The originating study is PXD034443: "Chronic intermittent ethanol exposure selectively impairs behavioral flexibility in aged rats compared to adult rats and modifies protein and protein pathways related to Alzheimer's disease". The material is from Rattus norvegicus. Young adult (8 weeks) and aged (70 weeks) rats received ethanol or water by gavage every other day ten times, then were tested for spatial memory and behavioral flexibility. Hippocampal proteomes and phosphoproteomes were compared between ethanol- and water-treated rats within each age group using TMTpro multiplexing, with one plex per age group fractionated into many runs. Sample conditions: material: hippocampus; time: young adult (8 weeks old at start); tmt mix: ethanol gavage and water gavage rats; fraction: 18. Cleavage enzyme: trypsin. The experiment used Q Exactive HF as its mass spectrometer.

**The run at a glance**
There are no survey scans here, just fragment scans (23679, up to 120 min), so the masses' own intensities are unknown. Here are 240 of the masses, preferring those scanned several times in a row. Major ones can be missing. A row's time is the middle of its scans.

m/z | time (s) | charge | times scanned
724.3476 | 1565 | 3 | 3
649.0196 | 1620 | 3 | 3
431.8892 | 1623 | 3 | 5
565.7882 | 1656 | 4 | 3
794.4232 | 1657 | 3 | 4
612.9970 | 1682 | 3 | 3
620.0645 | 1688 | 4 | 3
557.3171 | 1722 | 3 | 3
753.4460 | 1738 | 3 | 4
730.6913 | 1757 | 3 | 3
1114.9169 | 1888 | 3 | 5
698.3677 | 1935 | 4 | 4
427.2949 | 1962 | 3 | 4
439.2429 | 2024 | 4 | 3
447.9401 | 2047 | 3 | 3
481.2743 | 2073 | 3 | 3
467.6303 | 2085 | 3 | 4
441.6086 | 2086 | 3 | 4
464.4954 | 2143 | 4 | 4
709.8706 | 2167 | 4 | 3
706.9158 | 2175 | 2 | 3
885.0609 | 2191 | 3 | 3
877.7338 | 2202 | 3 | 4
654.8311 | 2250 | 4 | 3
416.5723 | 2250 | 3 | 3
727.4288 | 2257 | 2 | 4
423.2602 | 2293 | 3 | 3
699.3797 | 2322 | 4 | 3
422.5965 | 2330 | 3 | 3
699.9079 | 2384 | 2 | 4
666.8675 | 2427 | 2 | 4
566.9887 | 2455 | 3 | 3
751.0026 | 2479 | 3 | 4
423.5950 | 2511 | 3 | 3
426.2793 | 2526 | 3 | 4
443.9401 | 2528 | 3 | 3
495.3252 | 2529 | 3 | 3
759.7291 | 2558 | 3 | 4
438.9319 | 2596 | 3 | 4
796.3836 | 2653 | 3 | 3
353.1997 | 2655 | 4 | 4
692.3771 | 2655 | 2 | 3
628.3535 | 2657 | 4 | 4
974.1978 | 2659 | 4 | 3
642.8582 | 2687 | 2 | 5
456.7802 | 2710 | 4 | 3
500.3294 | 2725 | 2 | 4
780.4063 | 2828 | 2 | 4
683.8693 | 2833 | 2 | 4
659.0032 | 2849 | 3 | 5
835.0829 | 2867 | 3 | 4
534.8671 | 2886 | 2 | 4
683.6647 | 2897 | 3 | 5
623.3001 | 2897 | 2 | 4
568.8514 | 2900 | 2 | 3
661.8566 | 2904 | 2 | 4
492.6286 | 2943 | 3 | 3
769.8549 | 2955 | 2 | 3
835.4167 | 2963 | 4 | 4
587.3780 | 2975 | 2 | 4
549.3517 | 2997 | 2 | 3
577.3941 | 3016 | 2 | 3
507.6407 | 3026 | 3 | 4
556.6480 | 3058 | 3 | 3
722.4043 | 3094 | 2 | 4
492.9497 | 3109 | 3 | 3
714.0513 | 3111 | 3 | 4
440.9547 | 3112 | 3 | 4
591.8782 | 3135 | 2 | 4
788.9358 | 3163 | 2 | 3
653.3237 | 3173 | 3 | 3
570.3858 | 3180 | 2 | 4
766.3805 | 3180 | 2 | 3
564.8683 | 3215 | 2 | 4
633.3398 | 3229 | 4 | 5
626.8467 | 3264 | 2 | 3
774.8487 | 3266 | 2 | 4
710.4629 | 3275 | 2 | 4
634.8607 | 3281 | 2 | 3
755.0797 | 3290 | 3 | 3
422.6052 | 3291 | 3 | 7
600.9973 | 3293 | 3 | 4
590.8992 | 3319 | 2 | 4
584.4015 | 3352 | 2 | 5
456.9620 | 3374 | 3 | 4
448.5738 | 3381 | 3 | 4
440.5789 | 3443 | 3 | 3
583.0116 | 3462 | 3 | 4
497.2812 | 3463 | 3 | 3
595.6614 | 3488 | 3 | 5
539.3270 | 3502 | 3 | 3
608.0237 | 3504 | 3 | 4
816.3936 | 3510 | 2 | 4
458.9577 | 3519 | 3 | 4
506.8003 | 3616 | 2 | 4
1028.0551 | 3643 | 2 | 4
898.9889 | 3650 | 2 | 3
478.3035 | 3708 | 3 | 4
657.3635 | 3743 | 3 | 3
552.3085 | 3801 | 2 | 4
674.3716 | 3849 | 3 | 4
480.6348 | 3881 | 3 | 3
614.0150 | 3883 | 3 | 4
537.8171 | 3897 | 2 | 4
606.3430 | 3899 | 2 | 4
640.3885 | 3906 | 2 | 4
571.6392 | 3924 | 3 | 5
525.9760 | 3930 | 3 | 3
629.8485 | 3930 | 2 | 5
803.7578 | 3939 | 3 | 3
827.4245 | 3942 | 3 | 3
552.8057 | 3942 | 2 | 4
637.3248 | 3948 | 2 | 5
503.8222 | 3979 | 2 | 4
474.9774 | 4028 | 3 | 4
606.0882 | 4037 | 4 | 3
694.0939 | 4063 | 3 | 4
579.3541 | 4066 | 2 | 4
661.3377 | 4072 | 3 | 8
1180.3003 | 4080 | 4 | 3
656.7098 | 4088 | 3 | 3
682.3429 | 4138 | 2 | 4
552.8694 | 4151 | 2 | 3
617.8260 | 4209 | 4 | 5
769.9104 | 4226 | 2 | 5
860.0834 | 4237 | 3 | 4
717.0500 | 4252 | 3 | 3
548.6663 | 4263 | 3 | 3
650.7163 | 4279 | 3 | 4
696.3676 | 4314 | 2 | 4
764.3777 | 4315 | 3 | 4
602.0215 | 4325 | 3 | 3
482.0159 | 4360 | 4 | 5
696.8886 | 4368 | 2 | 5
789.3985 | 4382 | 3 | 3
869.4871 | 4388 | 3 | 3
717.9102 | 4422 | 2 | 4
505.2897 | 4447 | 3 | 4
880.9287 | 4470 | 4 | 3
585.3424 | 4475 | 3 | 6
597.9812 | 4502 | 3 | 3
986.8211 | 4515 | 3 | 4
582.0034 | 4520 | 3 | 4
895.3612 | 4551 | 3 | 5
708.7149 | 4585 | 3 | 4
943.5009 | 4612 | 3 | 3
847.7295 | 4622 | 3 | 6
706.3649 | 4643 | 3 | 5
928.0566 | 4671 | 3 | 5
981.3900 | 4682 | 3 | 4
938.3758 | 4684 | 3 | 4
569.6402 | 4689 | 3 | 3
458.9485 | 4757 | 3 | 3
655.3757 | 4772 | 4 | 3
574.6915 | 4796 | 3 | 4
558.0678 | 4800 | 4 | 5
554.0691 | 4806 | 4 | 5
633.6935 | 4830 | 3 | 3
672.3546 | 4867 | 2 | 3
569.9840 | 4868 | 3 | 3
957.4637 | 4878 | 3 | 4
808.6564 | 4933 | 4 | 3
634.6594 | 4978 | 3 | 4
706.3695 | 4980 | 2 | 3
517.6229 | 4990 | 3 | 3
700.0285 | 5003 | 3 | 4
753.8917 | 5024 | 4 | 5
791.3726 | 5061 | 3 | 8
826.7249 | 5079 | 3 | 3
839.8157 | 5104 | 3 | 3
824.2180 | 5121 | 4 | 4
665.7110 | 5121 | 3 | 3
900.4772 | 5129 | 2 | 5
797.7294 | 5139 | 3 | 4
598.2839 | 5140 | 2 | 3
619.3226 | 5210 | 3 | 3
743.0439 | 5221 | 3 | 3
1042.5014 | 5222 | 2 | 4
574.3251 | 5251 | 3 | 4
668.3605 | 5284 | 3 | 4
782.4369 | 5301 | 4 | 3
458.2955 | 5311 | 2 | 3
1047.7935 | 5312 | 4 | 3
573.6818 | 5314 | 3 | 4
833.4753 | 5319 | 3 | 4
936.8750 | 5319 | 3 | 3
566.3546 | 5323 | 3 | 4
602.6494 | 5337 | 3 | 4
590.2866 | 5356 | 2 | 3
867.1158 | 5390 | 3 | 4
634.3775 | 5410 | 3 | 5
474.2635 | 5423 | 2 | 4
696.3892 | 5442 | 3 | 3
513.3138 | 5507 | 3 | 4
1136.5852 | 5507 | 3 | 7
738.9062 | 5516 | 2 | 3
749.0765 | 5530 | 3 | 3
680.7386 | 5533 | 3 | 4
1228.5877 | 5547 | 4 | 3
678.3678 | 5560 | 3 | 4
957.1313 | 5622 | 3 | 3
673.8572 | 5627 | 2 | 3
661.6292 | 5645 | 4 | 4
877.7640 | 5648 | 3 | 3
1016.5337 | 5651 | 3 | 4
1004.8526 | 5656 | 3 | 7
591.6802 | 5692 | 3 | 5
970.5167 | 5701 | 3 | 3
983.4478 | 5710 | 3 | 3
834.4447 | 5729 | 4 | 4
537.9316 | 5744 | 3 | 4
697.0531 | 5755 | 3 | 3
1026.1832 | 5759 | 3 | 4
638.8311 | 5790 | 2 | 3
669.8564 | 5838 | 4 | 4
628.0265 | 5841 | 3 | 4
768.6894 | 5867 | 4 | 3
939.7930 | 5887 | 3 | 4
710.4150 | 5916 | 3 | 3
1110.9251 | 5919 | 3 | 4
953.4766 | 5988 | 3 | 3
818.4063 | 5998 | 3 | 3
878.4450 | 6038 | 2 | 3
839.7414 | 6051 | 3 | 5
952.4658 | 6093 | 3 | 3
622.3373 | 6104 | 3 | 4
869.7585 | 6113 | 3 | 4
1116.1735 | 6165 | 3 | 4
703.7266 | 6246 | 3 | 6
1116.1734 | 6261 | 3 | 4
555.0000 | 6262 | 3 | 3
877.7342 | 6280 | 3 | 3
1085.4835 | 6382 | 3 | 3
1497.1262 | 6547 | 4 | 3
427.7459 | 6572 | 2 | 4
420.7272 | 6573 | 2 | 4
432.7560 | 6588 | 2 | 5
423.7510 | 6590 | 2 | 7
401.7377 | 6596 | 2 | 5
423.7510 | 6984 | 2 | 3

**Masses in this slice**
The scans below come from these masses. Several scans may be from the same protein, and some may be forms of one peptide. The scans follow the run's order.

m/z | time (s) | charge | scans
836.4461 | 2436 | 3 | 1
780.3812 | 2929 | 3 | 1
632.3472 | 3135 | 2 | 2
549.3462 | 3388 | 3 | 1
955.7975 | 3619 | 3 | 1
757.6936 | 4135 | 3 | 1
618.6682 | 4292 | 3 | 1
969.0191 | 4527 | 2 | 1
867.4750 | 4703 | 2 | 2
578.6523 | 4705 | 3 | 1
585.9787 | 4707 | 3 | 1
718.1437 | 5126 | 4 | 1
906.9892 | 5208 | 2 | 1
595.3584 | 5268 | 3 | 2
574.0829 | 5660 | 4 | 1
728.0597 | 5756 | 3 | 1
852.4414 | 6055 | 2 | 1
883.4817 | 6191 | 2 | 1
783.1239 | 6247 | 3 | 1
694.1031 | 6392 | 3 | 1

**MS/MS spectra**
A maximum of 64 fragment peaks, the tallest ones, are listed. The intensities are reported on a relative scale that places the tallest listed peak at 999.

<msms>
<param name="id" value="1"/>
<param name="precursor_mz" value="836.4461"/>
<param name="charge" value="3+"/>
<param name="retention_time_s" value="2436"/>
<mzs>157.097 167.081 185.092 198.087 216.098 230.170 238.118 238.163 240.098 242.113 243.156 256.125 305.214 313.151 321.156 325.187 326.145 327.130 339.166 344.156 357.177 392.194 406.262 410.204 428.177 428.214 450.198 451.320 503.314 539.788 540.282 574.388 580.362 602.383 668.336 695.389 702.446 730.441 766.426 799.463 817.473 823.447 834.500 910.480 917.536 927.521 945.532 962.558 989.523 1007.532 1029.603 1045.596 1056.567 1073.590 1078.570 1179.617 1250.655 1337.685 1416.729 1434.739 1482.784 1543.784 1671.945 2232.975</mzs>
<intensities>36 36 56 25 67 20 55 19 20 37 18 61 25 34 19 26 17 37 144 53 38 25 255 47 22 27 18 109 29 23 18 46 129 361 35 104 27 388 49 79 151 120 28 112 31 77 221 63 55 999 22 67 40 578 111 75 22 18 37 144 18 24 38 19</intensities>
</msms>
Fragment assignments: {"y1": 451.320, "y2": 580.362, "y3": 695.389, "y4": 766.426, "y5": 823.447, "y6": 910.480, "y7": 1007.532, "y8": 1078.570, "y8++": 539.788, "y9": 1179.617, "y10": 1250.655, "y11": 1337.685, "y12": 1434.739, "b1": 406.262, "b2": 503.314, "b3": 602.383, "b4": 730.441, "b5": 817.473, "b6": 945.532, "b7": 1073.590, "y7-H2O": 989.523, "y12-H2O": 1416.729, "b5-H2O": 799.463, "b6-H2O": 927.521, "b7-NH3": 1056.567, "b12-H2O": 1482.784, "a3": 574.388, "a4": 702.446, "a6": 917.536, "a7": 1045.596, "int(PS-CO)": 157.097, "int(PS-H2O)": 167.081, "int(PS)": 185.092, "int(QS-H2O)": 198.087, "int(QS)": 216.098, "int(PSG)": 242.113, "int(QPS)": 313.151, "int(PVQ)": 325.187, "int(QSQ-H2O)": 326.145, "int(QSQ)": 344.156, "int(PSAT)": 357.177, "int(PSGAD)": 428.177, "int(PSATA)": 428.214, "int(PVQSQQ)": 668.336, "tag ion": 305.214}
Rank 1: [+304.2071]-TPVQSQQPSATAPSGADEK[+304.2071]
Certainty: 99%
Runners-up: nothing close

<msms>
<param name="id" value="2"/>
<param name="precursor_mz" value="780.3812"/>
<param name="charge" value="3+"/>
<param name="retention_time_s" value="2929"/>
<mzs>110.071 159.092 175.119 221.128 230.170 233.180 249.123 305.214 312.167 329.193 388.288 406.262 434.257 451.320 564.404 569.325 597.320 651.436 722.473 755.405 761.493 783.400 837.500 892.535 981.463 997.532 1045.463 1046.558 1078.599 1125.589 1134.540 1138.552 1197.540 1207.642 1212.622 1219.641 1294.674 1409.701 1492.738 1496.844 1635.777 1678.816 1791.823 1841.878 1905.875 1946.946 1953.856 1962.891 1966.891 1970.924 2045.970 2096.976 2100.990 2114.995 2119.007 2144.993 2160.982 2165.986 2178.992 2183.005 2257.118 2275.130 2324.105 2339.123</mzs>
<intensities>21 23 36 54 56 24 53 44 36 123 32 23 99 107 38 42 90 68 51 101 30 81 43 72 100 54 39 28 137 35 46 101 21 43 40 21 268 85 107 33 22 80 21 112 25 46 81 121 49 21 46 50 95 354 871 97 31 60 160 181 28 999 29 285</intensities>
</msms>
Fragment assignments: {"y1": 175.119, "y3": 329.193, "y4": 761.493, "y5": 892.535, "y7": 1078.599, "y8": 1207.642, "y9": 1294.674, "y10": 1409.701, "y13": 1905.875, "b1": 434.257, "b2": 597.320, "b3": 783.400, "b5": 1045.463, "y3-NH3": 312.167, "y11-CH4SO": 1492.738, "y12-CH4SO": 1678.816, "y13-CH4SO": 1841.878, "b5-CH4SO": 981.463, "b7-CH4SO": 1197.540, "b11-CH4SO": 1946.946, "a1": 406.262, "a2": 569.325, "a3": 755.405, "parent": 2339.123, "imm. W": 159.092, "tag ion": 305.214}
Rank 1: [+304.2071]-EYWM[+15.9949]DSEGEMK[+304.2071]PGR
Certainty: 99%
Runners-up: nothing close

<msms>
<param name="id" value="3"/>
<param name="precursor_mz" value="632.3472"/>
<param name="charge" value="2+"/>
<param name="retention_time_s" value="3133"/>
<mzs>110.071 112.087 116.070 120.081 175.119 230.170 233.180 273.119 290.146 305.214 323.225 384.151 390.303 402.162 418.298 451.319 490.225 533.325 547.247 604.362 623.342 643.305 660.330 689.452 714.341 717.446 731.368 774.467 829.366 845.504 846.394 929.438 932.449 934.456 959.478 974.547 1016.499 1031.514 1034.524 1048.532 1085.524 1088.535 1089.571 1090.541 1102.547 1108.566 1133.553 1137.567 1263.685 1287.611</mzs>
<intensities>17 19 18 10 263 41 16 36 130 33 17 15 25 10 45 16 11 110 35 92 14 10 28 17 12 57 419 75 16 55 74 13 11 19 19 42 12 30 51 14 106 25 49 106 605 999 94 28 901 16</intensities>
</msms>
Fragment assignments: {"y1": 175.119, "y2": 290.146, "y4": 490.225, "y5": 547.247, "y6": 660.330, "y7": 731.368, "y8": 846.394, "b1": 418.298, "b2": 533.325, "b3": 604.362, "b4": 717.446, "b5": 774.467, "b6": 845.504, "b7": 974.547, "b8": 1089.571, "y2-NH3": 273.119, "y3-NH3": 402.162, "y6-NH3": 643.305, "y7-NH3": 714.341, "y8-NH3": 829.366, "a1": 390.303, "a4": 689.452, "parent-H2O++": 623.342, "parent": 1263.685, "imm. R-NH3": 112.087, "tag ion": 305.214}
Rank 1: [+304.2071]-LDALGAEDR
Certainty: 99%
Runners-up: nothing close

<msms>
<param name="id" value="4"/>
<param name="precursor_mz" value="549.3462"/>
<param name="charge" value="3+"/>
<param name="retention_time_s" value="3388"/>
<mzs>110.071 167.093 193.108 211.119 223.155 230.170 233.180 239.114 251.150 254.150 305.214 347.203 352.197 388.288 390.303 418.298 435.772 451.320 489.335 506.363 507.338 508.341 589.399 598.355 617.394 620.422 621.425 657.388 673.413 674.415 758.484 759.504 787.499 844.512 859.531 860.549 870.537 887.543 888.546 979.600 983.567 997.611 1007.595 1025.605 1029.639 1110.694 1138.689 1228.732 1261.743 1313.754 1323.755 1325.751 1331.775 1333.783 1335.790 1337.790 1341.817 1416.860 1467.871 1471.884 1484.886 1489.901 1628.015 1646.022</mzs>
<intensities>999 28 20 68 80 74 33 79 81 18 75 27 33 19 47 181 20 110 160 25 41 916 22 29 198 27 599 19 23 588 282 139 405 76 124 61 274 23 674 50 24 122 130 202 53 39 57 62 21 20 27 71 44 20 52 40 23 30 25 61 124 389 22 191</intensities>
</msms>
Fragment assignments: {"y1": 451.320, "y2": 508.341, "y3": 621.425, "y4": 758.484, "y5": 859.531, "y7": 1029.639, "y9": 1228.732, "b1": 418.298, "b2": 489.335, "b3": 617.394, "b4": 674.415, "b5": 787.499, "b6": 888.546, "b7": 1025.605, "b8": 1138.689, "b9++": 598.355, "b4-NH3": 657.388, "b6-H2O": 870.537, "b7-H2O": 1007.595, "a1": 390.303, "a3": 589.399, "a5": 759.504, "a6": 860.549, "a7": 997.611, "a8": 1110.694, "parent": 1646.022, "int(TH-CO)": 211.119, "int(HL-CO)": 223.155, "int(TH)": 239.114, "int(HL)": 251.150, "int(LTH)": 352.197, "imm. H": 110.071, "tag ion": 305.214}
Rank 1: [+304.2071]-LAQGLTHLGK[+304.2071]
Certainty: 99%
Runners-up: nothing close

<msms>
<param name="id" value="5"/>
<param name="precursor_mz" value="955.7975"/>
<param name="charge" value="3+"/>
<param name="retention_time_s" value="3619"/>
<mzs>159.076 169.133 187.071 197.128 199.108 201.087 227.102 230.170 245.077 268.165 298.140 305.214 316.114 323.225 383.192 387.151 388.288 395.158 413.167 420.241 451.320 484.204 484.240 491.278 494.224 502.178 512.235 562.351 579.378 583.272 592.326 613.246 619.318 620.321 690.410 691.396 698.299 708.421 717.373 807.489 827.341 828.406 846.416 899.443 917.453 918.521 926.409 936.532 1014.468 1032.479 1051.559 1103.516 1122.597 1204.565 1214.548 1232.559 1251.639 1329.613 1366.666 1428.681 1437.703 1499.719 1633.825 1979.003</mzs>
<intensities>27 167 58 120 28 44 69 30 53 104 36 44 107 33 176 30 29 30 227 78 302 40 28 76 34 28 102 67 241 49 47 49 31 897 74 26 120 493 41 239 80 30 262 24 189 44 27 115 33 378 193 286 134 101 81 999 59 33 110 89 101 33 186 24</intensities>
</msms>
Fragment assignments: {"y1": 451.320, "y2": 579.378, "y3": 708.421, "y4": 807.489, "y5": 936.532, "y6": 1051.559, "y7": 1122.597, "y8": 1251.639, "y9": 1366.666, "y10": 1437.703, "y12": 1633.825, "b1": 420.241, "b2": 491.278, "b3": 620.321, "b4": 717.373, "b5": 846.416, "b6": 917.453, "b7": 1032.479, "b8": 1103.516, "b9": 1232.559, "b10": 1329.613, "b11": 1428.681, "b12": 1499.719, "y2-NH3": 562.351, "y3-H2O": 690.410, "y3-NH3": 691.396, "y5-H2O": 918.521, "b5-H2O": 828.406, "b6-H2O": 899.443, "b7-H2O": 1014.468, "b9-H2O": 1214.548, "a3": 592.326, "a9": 1204.565, "int(AD-CO)": 159.076, "int(PV-CO)": 169.133, "int(AD)": 187.071, "int(PV)": 197.128, "int(EP-CO)": 199.108, "int(AE)": 201.087, "int(EP)": 227.102, "int(DE)": 245.077, "int(PVA)": 268.165, "int(AEP)": 298.140, "int(EAD)": 316.114, "int(PVAD)": 383.192, "int(EADA)": 387.151, "int(PEAD)": 413.167, "int(PEADA)": 484.204, "int(PVADE)": 512.235, "int(PVADEA)": 583.272, "int(PEADAE)": 613.246, "tag ion": 305.214}
Rank 1: [+304.2071]-DAEPEADAEPVADEADEVEQK[+304.2071]
Certainty: 99%
Runners-up: nothing close

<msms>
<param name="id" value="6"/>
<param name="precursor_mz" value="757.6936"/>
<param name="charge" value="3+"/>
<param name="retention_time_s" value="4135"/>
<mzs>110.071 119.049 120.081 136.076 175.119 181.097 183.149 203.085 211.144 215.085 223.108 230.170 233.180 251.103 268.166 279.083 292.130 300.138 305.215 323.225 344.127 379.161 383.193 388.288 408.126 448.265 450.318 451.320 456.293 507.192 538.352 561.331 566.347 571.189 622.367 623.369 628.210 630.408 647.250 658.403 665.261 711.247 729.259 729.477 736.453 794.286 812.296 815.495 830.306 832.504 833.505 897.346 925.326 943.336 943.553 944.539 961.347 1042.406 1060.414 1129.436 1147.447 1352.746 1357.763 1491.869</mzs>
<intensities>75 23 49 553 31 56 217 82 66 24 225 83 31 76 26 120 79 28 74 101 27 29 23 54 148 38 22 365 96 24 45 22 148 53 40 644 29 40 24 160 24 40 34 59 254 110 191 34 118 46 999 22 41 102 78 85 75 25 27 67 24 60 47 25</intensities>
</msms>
Fragment assignments: {"y1": 451.320, "y2": 566.347, "y3": 623.369, "y4": 736.453, "y5": 833.505, "b2": 279.083, "b3": 408.126, "b4": 571.189, "b5": 628.210, "b6": 729.259, "b7": 830.306, "b8": 961.347, "b9": 1060.414, "b10": 1147.447, "y5-H2O": 815.495, "y6-H2O": 943.553, "y6-NH3": 944.539, "b2-CH4SO": 215.085, "b3-CH4SO": 344.127, "b4-CH4SO": 507.192, "b6-CH4SO": 665.261, "b6-H2O": 711.247, "b7-H2O": 812.296, "b8-CH4SO": 897.346, "b8-H2O": 943.336, "b9-H2O": 1042.406, "b10-H2O": 1129.436, "int(PL-CO)": 183.149, "int(PL)": 211.144, "int(SY-CO)": 223.108, "int(SY)": 251.103, "int(PLG)": 268.166, "int(YQ)": 292.130, "int(SYQ)": 379.161, "int(PLGD)": 383.193, "imm. Y": 136.076, "tag ion": 305.215}
Rank 1: MM[+15.9949]EYGTTMVSYQPLGDK[+304.2071]
Certainty: 60%
Runners-up: M[+15.9949]MEYGTTMVSYQPLGDK[+304.2071] (prob. 40%)

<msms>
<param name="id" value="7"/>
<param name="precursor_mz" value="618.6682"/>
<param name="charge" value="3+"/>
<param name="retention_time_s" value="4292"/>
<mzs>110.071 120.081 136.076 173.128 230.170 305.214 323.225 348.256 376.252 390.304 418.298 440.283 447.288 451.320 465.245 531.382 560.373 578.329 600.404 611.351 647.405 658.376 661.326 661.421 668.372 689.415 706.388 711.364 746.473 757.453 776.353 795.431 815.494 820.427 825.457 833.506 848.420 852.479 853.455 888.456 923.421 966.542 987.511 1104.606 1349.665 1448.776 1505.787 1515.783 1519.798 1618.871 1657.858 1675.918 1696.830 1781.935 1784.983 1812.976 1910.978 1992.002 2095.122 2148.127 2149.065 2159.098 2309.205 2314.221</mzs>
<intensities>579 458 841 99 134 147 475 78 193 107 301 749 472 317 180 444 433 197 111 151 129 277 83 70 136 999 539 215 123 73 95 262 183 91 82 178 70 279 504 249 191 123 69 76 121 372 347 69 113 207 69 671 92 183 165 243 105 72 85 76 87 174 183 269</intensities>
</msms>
Fragment assignments: {"y1": 451.320, "y2": 611.351, "y3": 668.372, "y5": 888.456, "b1": 465.245, "b2": 578.329, "b3": 706.388, "b4": 853.455, "b5": 966.542, "a4": 825.457, "imm. F": 120.081, "imm. Y": 136.076, "tag ion": 305.214}
Rank 1: [+304.2071]-C[+57.0215]IQFIYGGC[+57.0215]K[+304.2071]
Certainty: 99%
Runners-up: nothing close

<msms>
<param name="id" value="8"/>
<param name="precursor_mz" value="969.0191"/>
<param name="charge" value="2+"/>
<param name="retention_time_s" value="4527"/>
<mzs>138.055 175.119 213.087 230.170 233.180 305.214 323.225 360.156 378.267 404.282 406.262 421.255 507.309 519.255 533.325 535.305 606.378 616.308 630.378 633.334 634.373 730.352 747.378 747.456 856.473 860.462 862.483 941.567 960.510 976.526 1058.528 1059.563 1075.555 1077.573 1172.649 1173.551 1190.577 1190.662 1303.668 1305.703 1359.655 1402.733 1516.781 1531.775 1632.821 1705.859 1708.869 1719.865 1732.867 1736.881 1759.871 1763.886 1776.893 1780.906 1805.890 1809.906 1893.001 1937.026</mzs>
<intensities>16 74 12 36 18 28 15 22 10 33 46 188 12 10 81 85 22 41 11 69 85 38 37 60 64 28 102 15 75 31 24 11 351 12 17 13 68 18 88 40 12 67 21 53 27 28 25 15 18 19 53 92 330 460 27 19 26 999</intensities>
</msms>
Fragment assignments: {"y1": 175.119, "y3": 421.255, "y5": 633.334, "y6": 747.378, "y7": 860.462, "y9": 1075.555, "y10": 1190.577, "y11": 1303.668, "y12": 1402.733, "y13": 1531.775, "b1": 406.262, "b2": 535.305, "b3": 634.373, "b4": 747.456, "b5": 862.483, "b6": 976.526, "b7": 1077.573, "b8": 1190.662, "b11": 1516.781, "y4-NH3": 519.255, "y5-NH3": 616.308, "y6-NH3": 730.352, "y9-NH3": 1058.528, "y10-NH3": 1173.551, "b7-H2O": 1059.563, "b8-H2O": 1172.649, "a1": 378.267, "a2": 507.309, "a3": 606.378, "parent-NH3++": 960.510, "parent": 1937.026, "int(PD)": 213.087, "int(PDF)": 360.156, "tag ion": 305.214}
Rank 1: [+304.2071]-TEVIDNTLNPDFVR
Certainty: 99%
Runners-up: nothing close

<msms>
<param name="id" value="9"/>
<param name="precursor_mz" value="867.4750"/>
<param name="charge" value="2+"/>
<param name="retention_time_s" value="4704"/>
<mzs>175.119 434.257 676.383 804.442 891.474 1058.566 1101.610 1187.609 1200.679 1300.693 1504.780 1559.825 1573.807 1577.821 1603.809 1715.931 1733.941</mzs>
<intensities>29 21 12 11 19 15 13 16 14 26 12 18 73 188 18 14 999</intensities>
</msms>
Fragment assignments: {"y1": 175.119, "y9": 1058.566, "y10": 1187.609, "y11": 1300.693, "b1": 434.257, "b3": 676.383, "b4": 804.442, "b5": 891.474, "b7": 1101.610, "b8": 1200.679, "b11": 1559.825, "parent": 1733.941}
Rank 1: [+304.2071]-EIEQSPLVMLDR
Certainty: 90%
Runners-up: nothing close

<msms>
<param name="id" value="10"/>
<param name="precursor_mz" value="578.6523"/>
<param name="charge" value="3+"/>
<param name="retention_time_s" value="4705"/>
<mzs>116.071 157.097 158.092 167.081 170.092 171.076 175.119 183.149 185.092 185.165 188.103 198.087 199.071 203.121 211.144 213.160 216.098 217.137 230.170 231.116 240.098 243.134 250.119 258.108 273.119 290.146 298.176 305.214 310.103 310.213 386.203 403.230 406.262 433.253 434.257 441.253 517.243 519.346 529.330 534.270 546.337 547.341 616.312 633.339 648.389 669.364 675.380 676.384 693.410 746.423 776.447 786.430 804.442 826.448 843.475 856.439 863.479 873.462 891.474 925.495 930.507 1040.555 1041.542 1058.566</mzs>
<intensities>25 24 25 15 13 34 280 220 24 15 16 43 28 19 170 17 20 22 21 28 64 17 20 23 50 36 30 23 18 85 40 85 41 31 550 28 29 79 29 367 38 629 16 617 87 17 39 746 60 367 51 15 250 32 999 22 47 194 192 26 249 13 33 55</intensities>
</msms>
The same neutral mass as scan 9, in a different charge state and at about the same time. Recurring here: that scan's b1, b3, b4, b5, y1 and y9.
Fragment assignments: {"y1": 175.119, "y2": 290.146, "y3": 403.230, "y4": 534.270, "y5": 633.339, "y6": 746.423, "y7": 843.475, "y8": 930.507, "y9": 1058.566, "b1": 434.257, "b2": 547.341, "b3": 676.384, "b4": 804.442, "b5": 891.474, "y1-NH3": 158.092, "y2-NH3": 273.119, "y3-NH3": 386.203, "y4-NH3": 517.243, "y5-NH3": 616.312, "y7-NH3": 826.448, "y9-H2O": 1040.555, "y9-NH3": 1041.542, "b2-H2O": 529.330, "b4-H2O": 786.430, "b5-H2O": 873.462, "a1": 406.262, "a2": 519.346, "a3": 648.389, "a4": 776.447, "a5": 863.479, "int(SP-CO)": 157.097, "int(SP-H2O)": 167.081, "int(PL-CO)": 183.149, "int(SP)": 185.092, "int(LV-CO)": 185.165, "int(QS-CO)": 188.103, "int(QS-H2O)": 198.087, "int(VM-CO)": 203.121, "int(PL)": 211.144, "int(LV)": 213.160, "int(QS)": 216.098, "int(VM)": 231.116, "int(EQ-H2O)": 240.098, "int(IE)": 243.134, "int(EQ)": 258.108, "int(SPL)": 298.176, "int(PLV)": 310.213, "int(PLVM)": 441.253, "int(PLVMLD)": 669.364, "tag ion": 305.214}
Rank 1: [+304.2071]-EIEQSPLVMLDR
Certainty: 99%
Runners-up: nothing close

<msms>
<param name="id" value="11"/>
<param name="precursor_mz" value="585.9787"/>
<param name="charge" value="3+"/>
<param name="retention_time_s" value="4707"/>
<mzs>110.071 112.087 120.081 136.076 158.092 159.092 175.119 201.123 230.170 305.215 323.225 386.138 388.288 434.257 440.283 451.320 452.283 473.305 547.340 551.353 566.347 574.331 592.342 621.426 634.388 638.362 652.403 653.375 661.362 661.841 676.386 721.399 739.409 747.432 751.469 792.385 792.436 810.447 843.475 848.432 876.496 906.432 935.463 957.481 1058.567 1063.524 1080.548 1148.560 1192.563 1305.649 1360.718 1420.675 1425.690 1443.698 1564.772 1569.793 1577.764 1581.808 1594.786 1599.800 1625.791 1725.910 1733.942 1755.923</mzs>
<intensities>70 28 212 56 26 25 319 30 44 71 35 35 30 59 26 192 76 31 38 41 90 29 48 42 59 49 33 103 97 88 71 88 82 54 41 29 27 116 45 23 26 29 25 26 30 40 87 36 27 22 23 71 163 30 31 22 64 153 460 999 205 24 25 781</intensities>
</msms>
Fragment assignments: no ion series assigned
Rank 1: no reliable match

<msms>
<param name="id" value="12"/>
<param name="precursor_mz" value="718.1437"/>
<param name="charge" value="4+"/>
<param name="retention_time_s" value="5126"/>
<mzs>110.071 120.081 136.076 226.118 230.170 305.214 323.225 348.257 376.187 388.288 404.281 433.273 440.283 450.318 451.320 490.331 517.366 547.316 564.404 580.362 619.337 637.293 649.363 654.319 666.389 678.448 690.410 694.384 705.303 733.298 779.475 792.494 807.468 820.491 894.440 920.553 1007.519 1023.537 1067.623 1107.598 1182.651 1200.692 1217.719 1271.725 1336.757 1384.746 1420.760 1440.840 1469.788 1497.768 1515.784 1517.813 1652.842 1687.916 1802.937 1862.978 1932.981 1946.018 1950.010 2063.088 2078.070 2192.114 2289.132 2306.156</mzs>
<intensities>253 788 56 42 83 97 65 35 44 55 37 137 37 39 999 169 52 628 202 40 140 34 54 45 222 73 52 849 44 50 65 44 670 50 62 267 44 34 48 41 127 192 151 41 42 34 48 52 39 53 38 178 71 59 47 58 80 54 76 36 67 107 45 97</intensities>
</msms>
Fragment assignments: {"y1": 451.320, "y2": 564.404, "y3": 678.448, "y4": 792.494, "y8": 1217.719, "y12": 1687.916, "y13": 1802.937, "y14": 1950.010, "y15": 2063.088, "b1": 433.273, "b2": 547.316, "b3": 694.384, "b4": 807.468, "b5": 920.553, "b6": 1067.623, "b7": 1182.651, "b10": 1515.784, "b11": 1652.842, "b13": 1862.978, "b15": 2078.070, "b16": 2192.114, "b17": 2306.156, "y8-NH3": 1200.692, "y9-H2O": 1336.757, "y14-NH3": 1932.981, "y15-NH3++": 1023.537, "b10-H2O": 1497.768, "b14-H2O": 1946.018, "b17-NH3": 2289.132, "a3": 666.389, "a4": 779.475, "int(LFD)": 376.187, "int(PLTNNN)": 654.319, "imm. H": 110.071, "imm. F": 120.081, "tag ion": 305.214}
Rank 1: [+304.2071]-QNFLLFDMTTHPLTNNNIK[+304.2071]
Certainty: 99%
Runners-up: nothing close

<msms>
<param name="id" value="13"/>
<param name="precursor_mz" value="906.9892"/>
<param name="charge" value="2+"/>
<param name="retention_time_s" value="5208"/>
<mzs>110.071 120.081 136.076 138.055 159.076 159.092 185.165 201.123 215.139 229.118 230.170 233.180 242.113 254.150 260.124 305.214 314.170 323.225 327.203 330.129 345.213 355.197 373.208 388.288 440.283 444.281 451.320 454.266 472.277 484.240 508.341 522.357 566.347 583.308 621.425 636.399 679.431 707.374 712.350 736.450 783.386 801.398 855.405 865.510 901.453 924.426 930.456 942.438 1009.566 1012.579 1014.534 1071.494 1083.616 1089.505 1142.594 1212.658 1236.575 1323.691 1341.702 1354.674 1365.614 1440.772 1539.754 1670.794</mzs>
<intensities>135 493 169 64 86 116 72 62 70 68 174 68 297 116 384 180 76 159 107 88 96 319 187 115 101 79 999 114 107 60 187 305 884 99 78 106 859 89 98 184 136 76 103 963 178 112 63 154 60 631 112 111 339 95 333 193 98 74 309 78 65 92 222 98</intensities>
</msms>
Fragment assignments: {"y1": 451.320, "y2": 566.347, "y3": 679.431, "y4": 865.510, "y5": 1012.579, "y6": 1083.616, "y7": 1212.658, "y8": 1341.702, "y9": 1440.772, "b2": 159.076, "b3": 260.124, "b4": 373.208, "b5": 472.277, "b8": 801.398, "y8-H2O": 1323.691, "b3-H2O": 242.113, "b4-H2O": 355.197, "b5-H2O": 454.266, "b6-H2O": 583.308, "b7-H2O": 712.350, "b8-H2O": 783.386, "b9-H2O": 930.456, "a4": 345.213, "a5": 444.281, "int(VE-CO)": 201.123, "int(TL)": 215.139, "int(VE)": 229.118, "int(EEA)": 330.129, "imm. F": 120.081, "imm. W": 159.092, "tag ion": 305.214}
Rank 1: TGTLVEEAFWIDK[+304.2071]
Certainty: 99%
Runners-up: nothing close

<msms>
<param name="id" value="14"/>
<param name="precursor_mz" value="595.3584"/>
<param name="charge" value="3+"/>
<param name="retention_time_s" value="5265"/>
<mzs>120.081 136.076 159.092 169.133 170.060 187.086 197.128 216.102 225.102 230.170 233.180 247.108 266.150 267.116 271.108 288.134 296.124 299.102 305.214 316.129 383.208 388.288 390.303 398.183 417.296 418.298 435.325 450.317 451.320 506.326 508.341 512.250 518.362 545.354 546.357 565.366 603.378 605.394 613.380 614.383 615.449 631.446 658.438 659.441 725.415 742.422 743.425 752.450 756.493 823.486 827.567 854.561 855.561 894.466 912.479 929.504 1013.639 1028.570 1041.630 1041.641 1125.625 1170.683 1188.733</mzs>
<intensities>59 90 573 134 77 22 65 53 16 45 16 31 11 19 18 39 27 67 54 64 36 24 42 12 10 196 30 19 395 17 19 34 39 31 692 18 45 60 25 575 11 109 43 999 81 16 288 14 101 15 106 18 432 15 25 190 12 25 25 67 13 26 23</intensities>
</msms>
Fragment assignments: {"y1": 451.320, "y2": 614.383, "y3": 743.425, "y4": 929.504, "y5": 1028.570, "y6": 1125.625, "b1": 418.298, "b2": 546.357, "b3": 659.441, "b4": 756.493, "b5": 855.561, "b6": 1041.641, "b7": 1170.683, "y3-H2O": 725.415, "y4-NH3": 912.479, "a1": 390.303, "a2": 518.362, "a3": 631.446, "a5": 827.567, "a6": 1013.639, "int(PV-CO)": 169.133, "int(PV)": 197.128, "int(WE-CO)": 288.134, "int(WE)": 316.129, "int(PVW)": 383.208, "int(PVWE)": 512.250, "imm. Y": 136.076, "imm. W": 159.092, "tag ion": 305.214}
Rank 1: [+304.2071]-LQLPVWEYK[+304.2071]
Certainty: 99%
Runners-up: nothing close

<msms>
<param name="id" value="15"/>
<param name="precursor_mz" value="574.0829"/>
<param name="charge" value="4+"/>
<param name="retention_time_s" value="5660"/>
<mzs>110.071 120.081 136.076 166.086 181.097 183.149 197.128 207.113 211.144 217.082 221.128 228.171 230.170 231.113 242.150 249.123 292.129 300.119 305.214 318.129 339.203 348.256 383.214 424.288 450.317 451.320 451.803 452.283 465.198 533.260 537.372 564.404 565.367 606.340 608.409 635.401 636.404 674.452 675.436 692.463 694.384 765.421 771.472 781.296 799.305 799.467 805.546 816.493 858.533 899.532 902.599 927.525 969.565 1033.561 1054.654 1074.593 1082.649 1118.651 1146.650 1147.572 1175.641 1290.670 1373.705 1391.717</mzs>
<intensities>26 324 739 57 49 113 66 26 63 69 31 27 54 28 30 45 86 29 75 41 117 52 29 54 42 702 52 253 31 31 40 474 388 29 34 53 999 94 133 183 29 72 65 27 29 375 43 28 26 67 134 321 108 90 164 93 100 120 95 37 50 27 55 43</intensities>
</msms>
Fragment assignments: {"y1": 451.320, "y2": 564.404, "y3": 692.463, "y4": 805.546, "y5": 902.599, "y5++": 451.803, "b1": 452.283, "b2": 565.367, "b3": 636.404, "b4": 799.467, "b5": 927.525, "b6": 1074.593, "b7": 1175.641, "b8": 1290.670, "b9": 1391.717, "y3-H2O": 674.452, "y3-NH3": 675.436, "b9-H2O": 1373.705, "a1": 424.288, "a2": 537.372, "a3": 608.409, "a4": 771.472, "a5": 899.532, "int(PL-CO)": 183.149, "int(PL)": 211.144, "int(TD)": 217.082, "int(FT-CO)": 221.128, "int(FT-H2O)": 231.113, "int(LQ)": 242.150, "int(FT)": 249.123, "int(YQ)": 292.129, "int(TDT-H2O)": 300.119, "int(TDT)": 318.129, "int(PLQ)": 339.203, "int(FTDT)": 465.198, "imm. F": 120.081, "imm. Y": 136.076, "tag ion": 305.214}
Rank 1: [+304.2071]-FIAYQFTDTPLQIK[+304.2071]
Certainty: 99%
Runners-up: nothing close

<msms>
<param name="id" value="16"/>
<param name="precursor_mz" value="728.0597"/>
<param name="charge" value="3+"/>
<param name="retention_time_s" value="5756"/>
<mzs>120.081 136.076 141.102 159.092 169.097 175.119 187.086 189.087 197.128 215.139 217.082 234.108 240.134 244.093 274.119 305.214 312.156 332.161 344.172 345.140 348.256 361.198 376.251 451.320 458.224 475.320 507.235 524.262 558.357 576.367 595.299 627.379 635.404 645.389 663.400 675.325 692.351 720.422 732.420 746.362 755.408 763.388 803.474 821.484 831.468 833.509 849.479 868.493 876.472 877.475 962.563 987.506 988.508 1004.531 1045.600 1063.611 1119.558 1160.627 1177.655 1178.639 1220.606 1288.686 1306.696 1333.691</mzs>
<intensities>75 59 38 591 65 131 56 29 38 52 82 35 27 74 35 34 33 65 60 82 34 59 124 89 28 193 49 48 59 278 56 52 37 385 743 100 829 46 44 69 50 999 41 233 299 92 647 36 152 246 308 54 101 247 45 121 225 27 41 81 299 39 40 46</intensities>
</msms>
Fragment assignments: {"y1": 175.119, "y2": 361.198, "y3": 524.262, "y4": 595.299, "y5": 692.351, "y6": 763.388, "y7": 876.472, "y8": 1004.531, "y9": 1119.558, "y10": 1220.606, "y11": 1333.691, "b1": 376.251, "b2": 475.320, "b3": 576.367, "b4": 663.400, "b5": 849.479, "b6": 962.563, "b7": 1063.611, "b8": 1178.639, "b9": 1306.696, "y2-NH3": 344.172, "y3-NH3": 507.235, "y5-NH3": 675.325, "y6-NH3": 746.362, "y8-NH3": 987.506, "b3-H2O": 558.357, "b4-H2O": 645.389, "b5-H2O": 831.468, "b7-H2O": 1045.600, "b8-H2O": 1160.627, "b9-H2O": 1288.686, "a1": 348.256, "a4": 635.404, "a5": 821.484, "int(AP-CO)": 141.102, "int(AP)": 169.097, "int(TS)": 189.087, "int(LT-H2O)": 197.128, "int(LT)": 215.139, "int(TD)": 217.082, "int(APA)": 240.134, "int(DQ)": 244.093, "int(SW)": 274.119, "int(PAY)": 332.161, "int(TDQ)": 345.140, "int(LTDQ)": 458.224, "imm. Y": 136.076, "imm. W": 159.092, "tag ion": 305.214}
Rank 1: [+304.2071]-AVTSWLTDQIAPAYWR
Certainty: 99%
Runners-up: nothing close

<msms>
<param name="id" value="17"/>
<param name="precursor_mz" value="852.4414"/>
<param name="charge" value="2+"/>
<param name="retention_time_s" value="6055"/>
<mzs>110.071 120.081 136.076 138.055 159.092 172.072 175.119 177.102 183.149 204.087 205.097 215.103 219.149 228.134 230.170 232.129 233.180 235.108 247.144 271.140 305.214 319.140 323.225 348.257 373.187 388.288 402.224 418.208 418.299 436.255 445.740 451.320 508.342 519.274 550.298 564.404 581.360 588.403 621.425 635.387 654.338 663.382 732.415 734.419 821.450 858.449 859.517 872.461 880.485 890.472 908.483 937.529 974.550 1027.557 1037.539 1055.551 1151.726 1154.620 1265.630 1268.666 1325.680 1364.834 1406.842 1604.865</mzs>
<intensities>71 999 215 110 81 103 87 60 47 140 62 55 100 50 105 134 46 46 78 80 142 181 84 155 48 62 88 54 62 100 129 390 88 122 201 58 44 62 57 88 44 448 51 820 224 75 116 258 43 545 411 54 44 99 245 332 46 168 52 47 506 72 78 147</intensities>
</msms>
Fragment assignments: {"y2": 232.129, "b1": 436.255, "b2": 550.298, "b3": 663.382, "b4": 734.419, "b5": 821.450, "b6": 908.483, "b7": 1055.551, "b8": 1154.620, "b9": 1268.666, "b10": 1325.680, "y2-NH3": 215.103, "y4-H2O": 418.208, "b6-H2O": 890.472, "b7-H2O": 1037.539, "a3": 635.387, "a6": 880.485, "a7": 1027.557, "int(NG)": 172.072, "int(GF-CO)": 177.102, "int(GF)": 205.097, "int(FV-CO)": 219.149, "int(NL)": 228.134, "int(SF)": 235.108, "int(FV)": 247.144, "int(VNG)": 271.140, "int(NGF)": 319.140, "imm. F": 120.081, "tag ion": 305.214}
Rank 1: [+304.2071]-MNLASSFVNGFVN
Certainty: 99%
Runners-up: nothing close

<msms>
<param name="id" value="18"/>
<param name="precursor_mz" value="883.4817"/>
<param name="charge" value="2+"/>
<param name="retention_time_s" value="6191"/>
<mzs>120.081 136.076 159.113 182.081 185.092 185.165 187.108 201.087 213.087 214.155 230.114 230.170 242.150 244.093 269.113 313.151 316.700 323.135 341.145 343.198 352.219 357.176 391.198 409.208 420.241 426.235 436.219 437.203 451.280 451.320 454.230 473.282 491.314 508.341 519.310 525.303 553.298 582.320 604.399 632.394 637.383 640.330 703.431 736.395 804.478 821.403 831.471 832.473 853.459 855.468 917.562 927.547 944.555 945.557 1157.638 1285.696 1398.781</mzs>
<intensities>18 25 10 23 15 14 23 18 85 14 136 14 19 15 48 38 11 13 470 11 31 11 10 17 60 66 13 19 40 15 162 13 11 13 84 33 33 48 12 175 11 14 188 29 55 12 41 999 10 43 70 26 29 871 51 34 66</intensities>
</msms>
Fragment assignments: {"y1": 182.081, "y2": 269.113, "y7": 821.403, "b1": 420.241, "b2": 519.310, "b3": 632.394, "b4": 703.431, "b5": 832.473, "b6": 945.557, "b8": 1157.638, "b9": 1285.696, "b10": 1398.781, "b6-H2O": 927.547, "a2": 491.314, "a3": 604.399, "a5": 804.478, "a6": 917.562, "int(VS-CO)": 159.113, "int(PD-CO)": 185.092, "int(VS)": 187.108, "int(AE)": 201.087, "int(PD)": 213.087, "int(QL-CO)": 214.155, "int(QL)": 242.150, "int(DQ)": 244.093, "int(PDQ)": 341.145, "int(DQL)": 357.176, "int(IPDQ)": 454.230, "int(PDQLV)": 553.298, "int(PDQLVS)": 640.330, "imm. Y": 136.076}
Rank 1: [+304.2071]-DVLAEIPDQLVSY
Certainty: 99%
Runners-up: nothing close

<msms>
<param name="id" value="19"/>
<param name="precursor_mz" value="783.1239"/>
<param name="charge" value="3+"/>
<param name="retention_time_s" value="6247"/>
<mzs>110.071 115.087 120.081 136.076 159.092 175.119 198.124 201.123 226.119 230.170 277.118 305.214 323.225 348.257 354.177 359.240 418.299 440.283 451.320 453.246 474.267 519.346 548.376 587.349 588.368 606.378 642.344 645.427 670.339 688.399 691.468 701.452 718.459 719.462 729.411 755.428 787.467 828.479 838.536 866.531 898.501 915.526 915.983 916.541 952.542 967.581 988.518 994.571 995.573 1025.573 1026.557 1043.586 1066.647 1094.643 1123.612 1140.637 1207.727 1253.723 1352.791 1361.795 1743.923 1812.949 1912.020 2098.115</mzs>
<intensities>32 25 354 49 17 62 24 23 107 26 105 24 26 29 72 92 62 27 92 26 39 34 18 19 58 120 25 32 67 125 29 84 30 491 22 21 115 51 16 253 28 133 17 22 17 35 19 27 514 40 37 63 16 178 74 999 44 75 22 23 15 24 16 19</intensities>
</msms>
Fragment assignments: {"y1": 175.119, "y3": 359.240, "y4": 474.267, "y5": 587.349, "y6": 688.399, "y7": 787.467, "y8": 915.526, "y9": 1043.586, "y10": 1140.637, "y11": 1253.723, "y12": 1352.791, "b1": 418.299, "b2": 519.346, "b3": 606.378, "b4": 719.462, "b5": 866.531, "b6": 995.573, "b7": 1094.643, "b8": 1207.727, "y8-NH3": 898.501, "y9-H2O": 1025.573, "y9-NH3": 1026.557, "y10-NH3": 1123.612, "b3-H2O": 588.368, "b4-H2O": 701.452, "a4": 691.468, "a5": 838.536, "a6": 967.581, "a7": 1066.647, "int(PQ-CO)": 198.124, "int(SL)": 201.123, "int(PQ)": 226.119, "int(FE)": 277.118, "int(PQQ)": 354.177, "int(PQQV)": 453.246, "imm. F": 120.081, "tag ion": 305.214}
Rank 1: [+304.2071]-LTSLFEVLPQQVTIDAIR
Certainty: 99%
Runners-up: nothing close

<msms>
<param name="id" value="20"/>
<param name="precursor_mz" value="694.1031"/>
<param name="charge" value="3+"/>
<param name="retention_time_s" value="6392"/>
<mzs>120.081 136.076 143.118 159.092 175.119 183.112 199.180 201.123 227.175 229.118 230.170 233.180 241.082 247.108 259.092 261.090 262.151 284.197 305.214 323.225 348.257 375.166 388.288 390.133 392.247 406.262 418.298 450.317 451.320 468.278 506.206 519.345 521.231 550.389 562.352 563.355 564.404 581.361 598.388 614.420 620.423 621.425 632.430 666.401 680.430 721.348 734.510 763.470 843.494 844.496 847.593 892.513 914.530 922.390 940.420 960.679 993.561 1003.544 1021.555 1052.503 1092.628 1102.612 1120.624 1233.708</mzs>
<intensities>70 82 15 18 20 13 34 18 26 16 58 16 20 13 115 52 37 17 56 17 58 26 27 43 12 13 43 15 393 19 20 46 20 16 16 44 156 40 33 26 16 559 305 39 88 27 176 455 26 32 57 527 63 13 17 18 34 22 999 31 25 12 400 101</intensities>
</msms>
Fragment assignments: {"y1": 451.320, "y2": 564.404, "y3": 621.425, "y4": 734.510, "y5": 847.593, "y6": 960.679, "b1": 418.298, "b2": 519.345, "b3": 632.430, "b4": 763.470, "b5": 892.513, "b6": 1021.555, "b7": 1120.624, "b8": 1233.708, "b3-H2O": 614.420, "b6-H2O": 1003.544, "b7-H2O": 1102.612, "a6": 993.561, "a7": 1092.628, "int(LL-CO)": 199.180, "int(EV-CO)": 201.123, "int(LL)": 227.175, "int(EV)": 229.118, "int(EE-H2O)": 241.082, "int(EE)": 259.092, "int(ME)": 261.090, "int(LLG)": 284.197, "int(MEE)": 390.133, "tag ion": 305.214}
Rank 1: [+304.2071]-LTLMEEVLLLGLK[+304.2071]
Certainty: 99%
Runners-up: nothing close

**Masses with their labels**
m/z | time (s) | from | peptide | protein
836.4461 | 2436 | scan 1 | [+304.2071]-TPVQSQQPSATAPSGADEK[+304.2071] | Psmd2
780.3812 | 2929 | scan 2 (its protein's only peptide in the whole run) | [+304.2071]-EYWM[+15.9949]DSEGEMK[+304.2071]PGR | Sub1 (rests on one peptide)
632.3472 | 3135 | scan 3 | [+304.2071]-LDALGAEDR | Nudt5
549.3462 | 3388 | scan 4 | [+304.2071]-LAQGLTHLGK[+304.2071] | Psmd2
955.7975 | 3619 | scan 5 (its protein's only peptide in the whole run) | [+304.2071]-DAEPEADAEPVADEADEVEQK[+304.2071] | Pnoc (rests on one peptide)
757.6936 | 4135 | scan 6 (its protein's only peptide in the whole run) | MM[+15.9949]EYGTTMVSYQPLGDK[+304.2071] (site uncertain) | Gad2 (rests on one peptide)
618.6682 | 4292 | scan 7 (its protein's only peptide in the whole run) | [+304.2071]-C[+57.0215]IQFIYGGC[+57.0215]K[+304.2071] | Ambp (rests on one peptide)
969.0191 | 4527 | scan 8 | [+304.2071]-TEVIDNTLNPDFVR | Cpne5
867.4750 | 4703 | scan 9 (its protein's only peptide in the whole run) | [+304.2071]-EIEQSPLVMLDR | Dgkg (rests on one peptide)
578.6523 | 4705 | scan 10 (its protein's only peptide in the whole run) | [+304.2071]-EIEQSPLVMLDR | Dgkg (rests on one peptide)
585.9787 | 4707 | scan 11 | no label | -
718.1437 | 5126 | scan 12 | [+304.2071]-QNFLLFDMTTHPLTNNNIK[+304.2071] | Golph3
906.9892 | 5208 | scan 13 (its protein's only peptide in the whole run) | TGTLVEEAFWIDK[+304.2071] | Acin1 (rests on one peptide)
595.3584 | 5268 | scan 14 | [+304.2071]-LQLPVWEYK[+304.2071] | Dhx15
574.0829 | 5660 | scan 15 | [+304.2071]-FIAYQFTDTPLQIK[+304.2071] | Supt5h
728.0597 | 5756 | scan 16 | [+304.2071]-AVTSWLTDQIAPAYWR | Zfyve1
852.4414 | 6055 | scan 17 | [+304.2071]-MNLASSFVNGFVN | Psmd2
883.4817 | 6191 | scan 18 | [+304.2071]-DVLAEIPDQLVSY | Cpne5
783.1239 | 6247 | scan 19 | [+304.2071]-LTSLFEVLPQQVTIDAIR | Utrn
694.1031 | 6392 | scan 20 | [+304.2071]-LTLMEEVLLLGLK[+304.2071] | Golph3 (or a close relative)

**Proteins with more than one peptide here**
- Scans 1, 4 and 17: 3 peptides of 26S proteasome non-ATPase regulatory subunit 2 (Psmd2, Q4FZT9). These scans cover residues 9-27, 370-382 and 764-773 of its 908 residues.
- Scans 8 and 18: 2 peptides of Copine-5 (Cpne5, A0A8I6A0U5). These scans cover residues 65-78 and 562-574 of its 610 residues.
- Scans 12 and 20: 2 peptides of Golgi phosphoprotein 3 (Golph3, Q9ERE4). These scans cover residues 60-72 and 192-210 of its 298 residues. 1 of the peptides could also come from a close relative.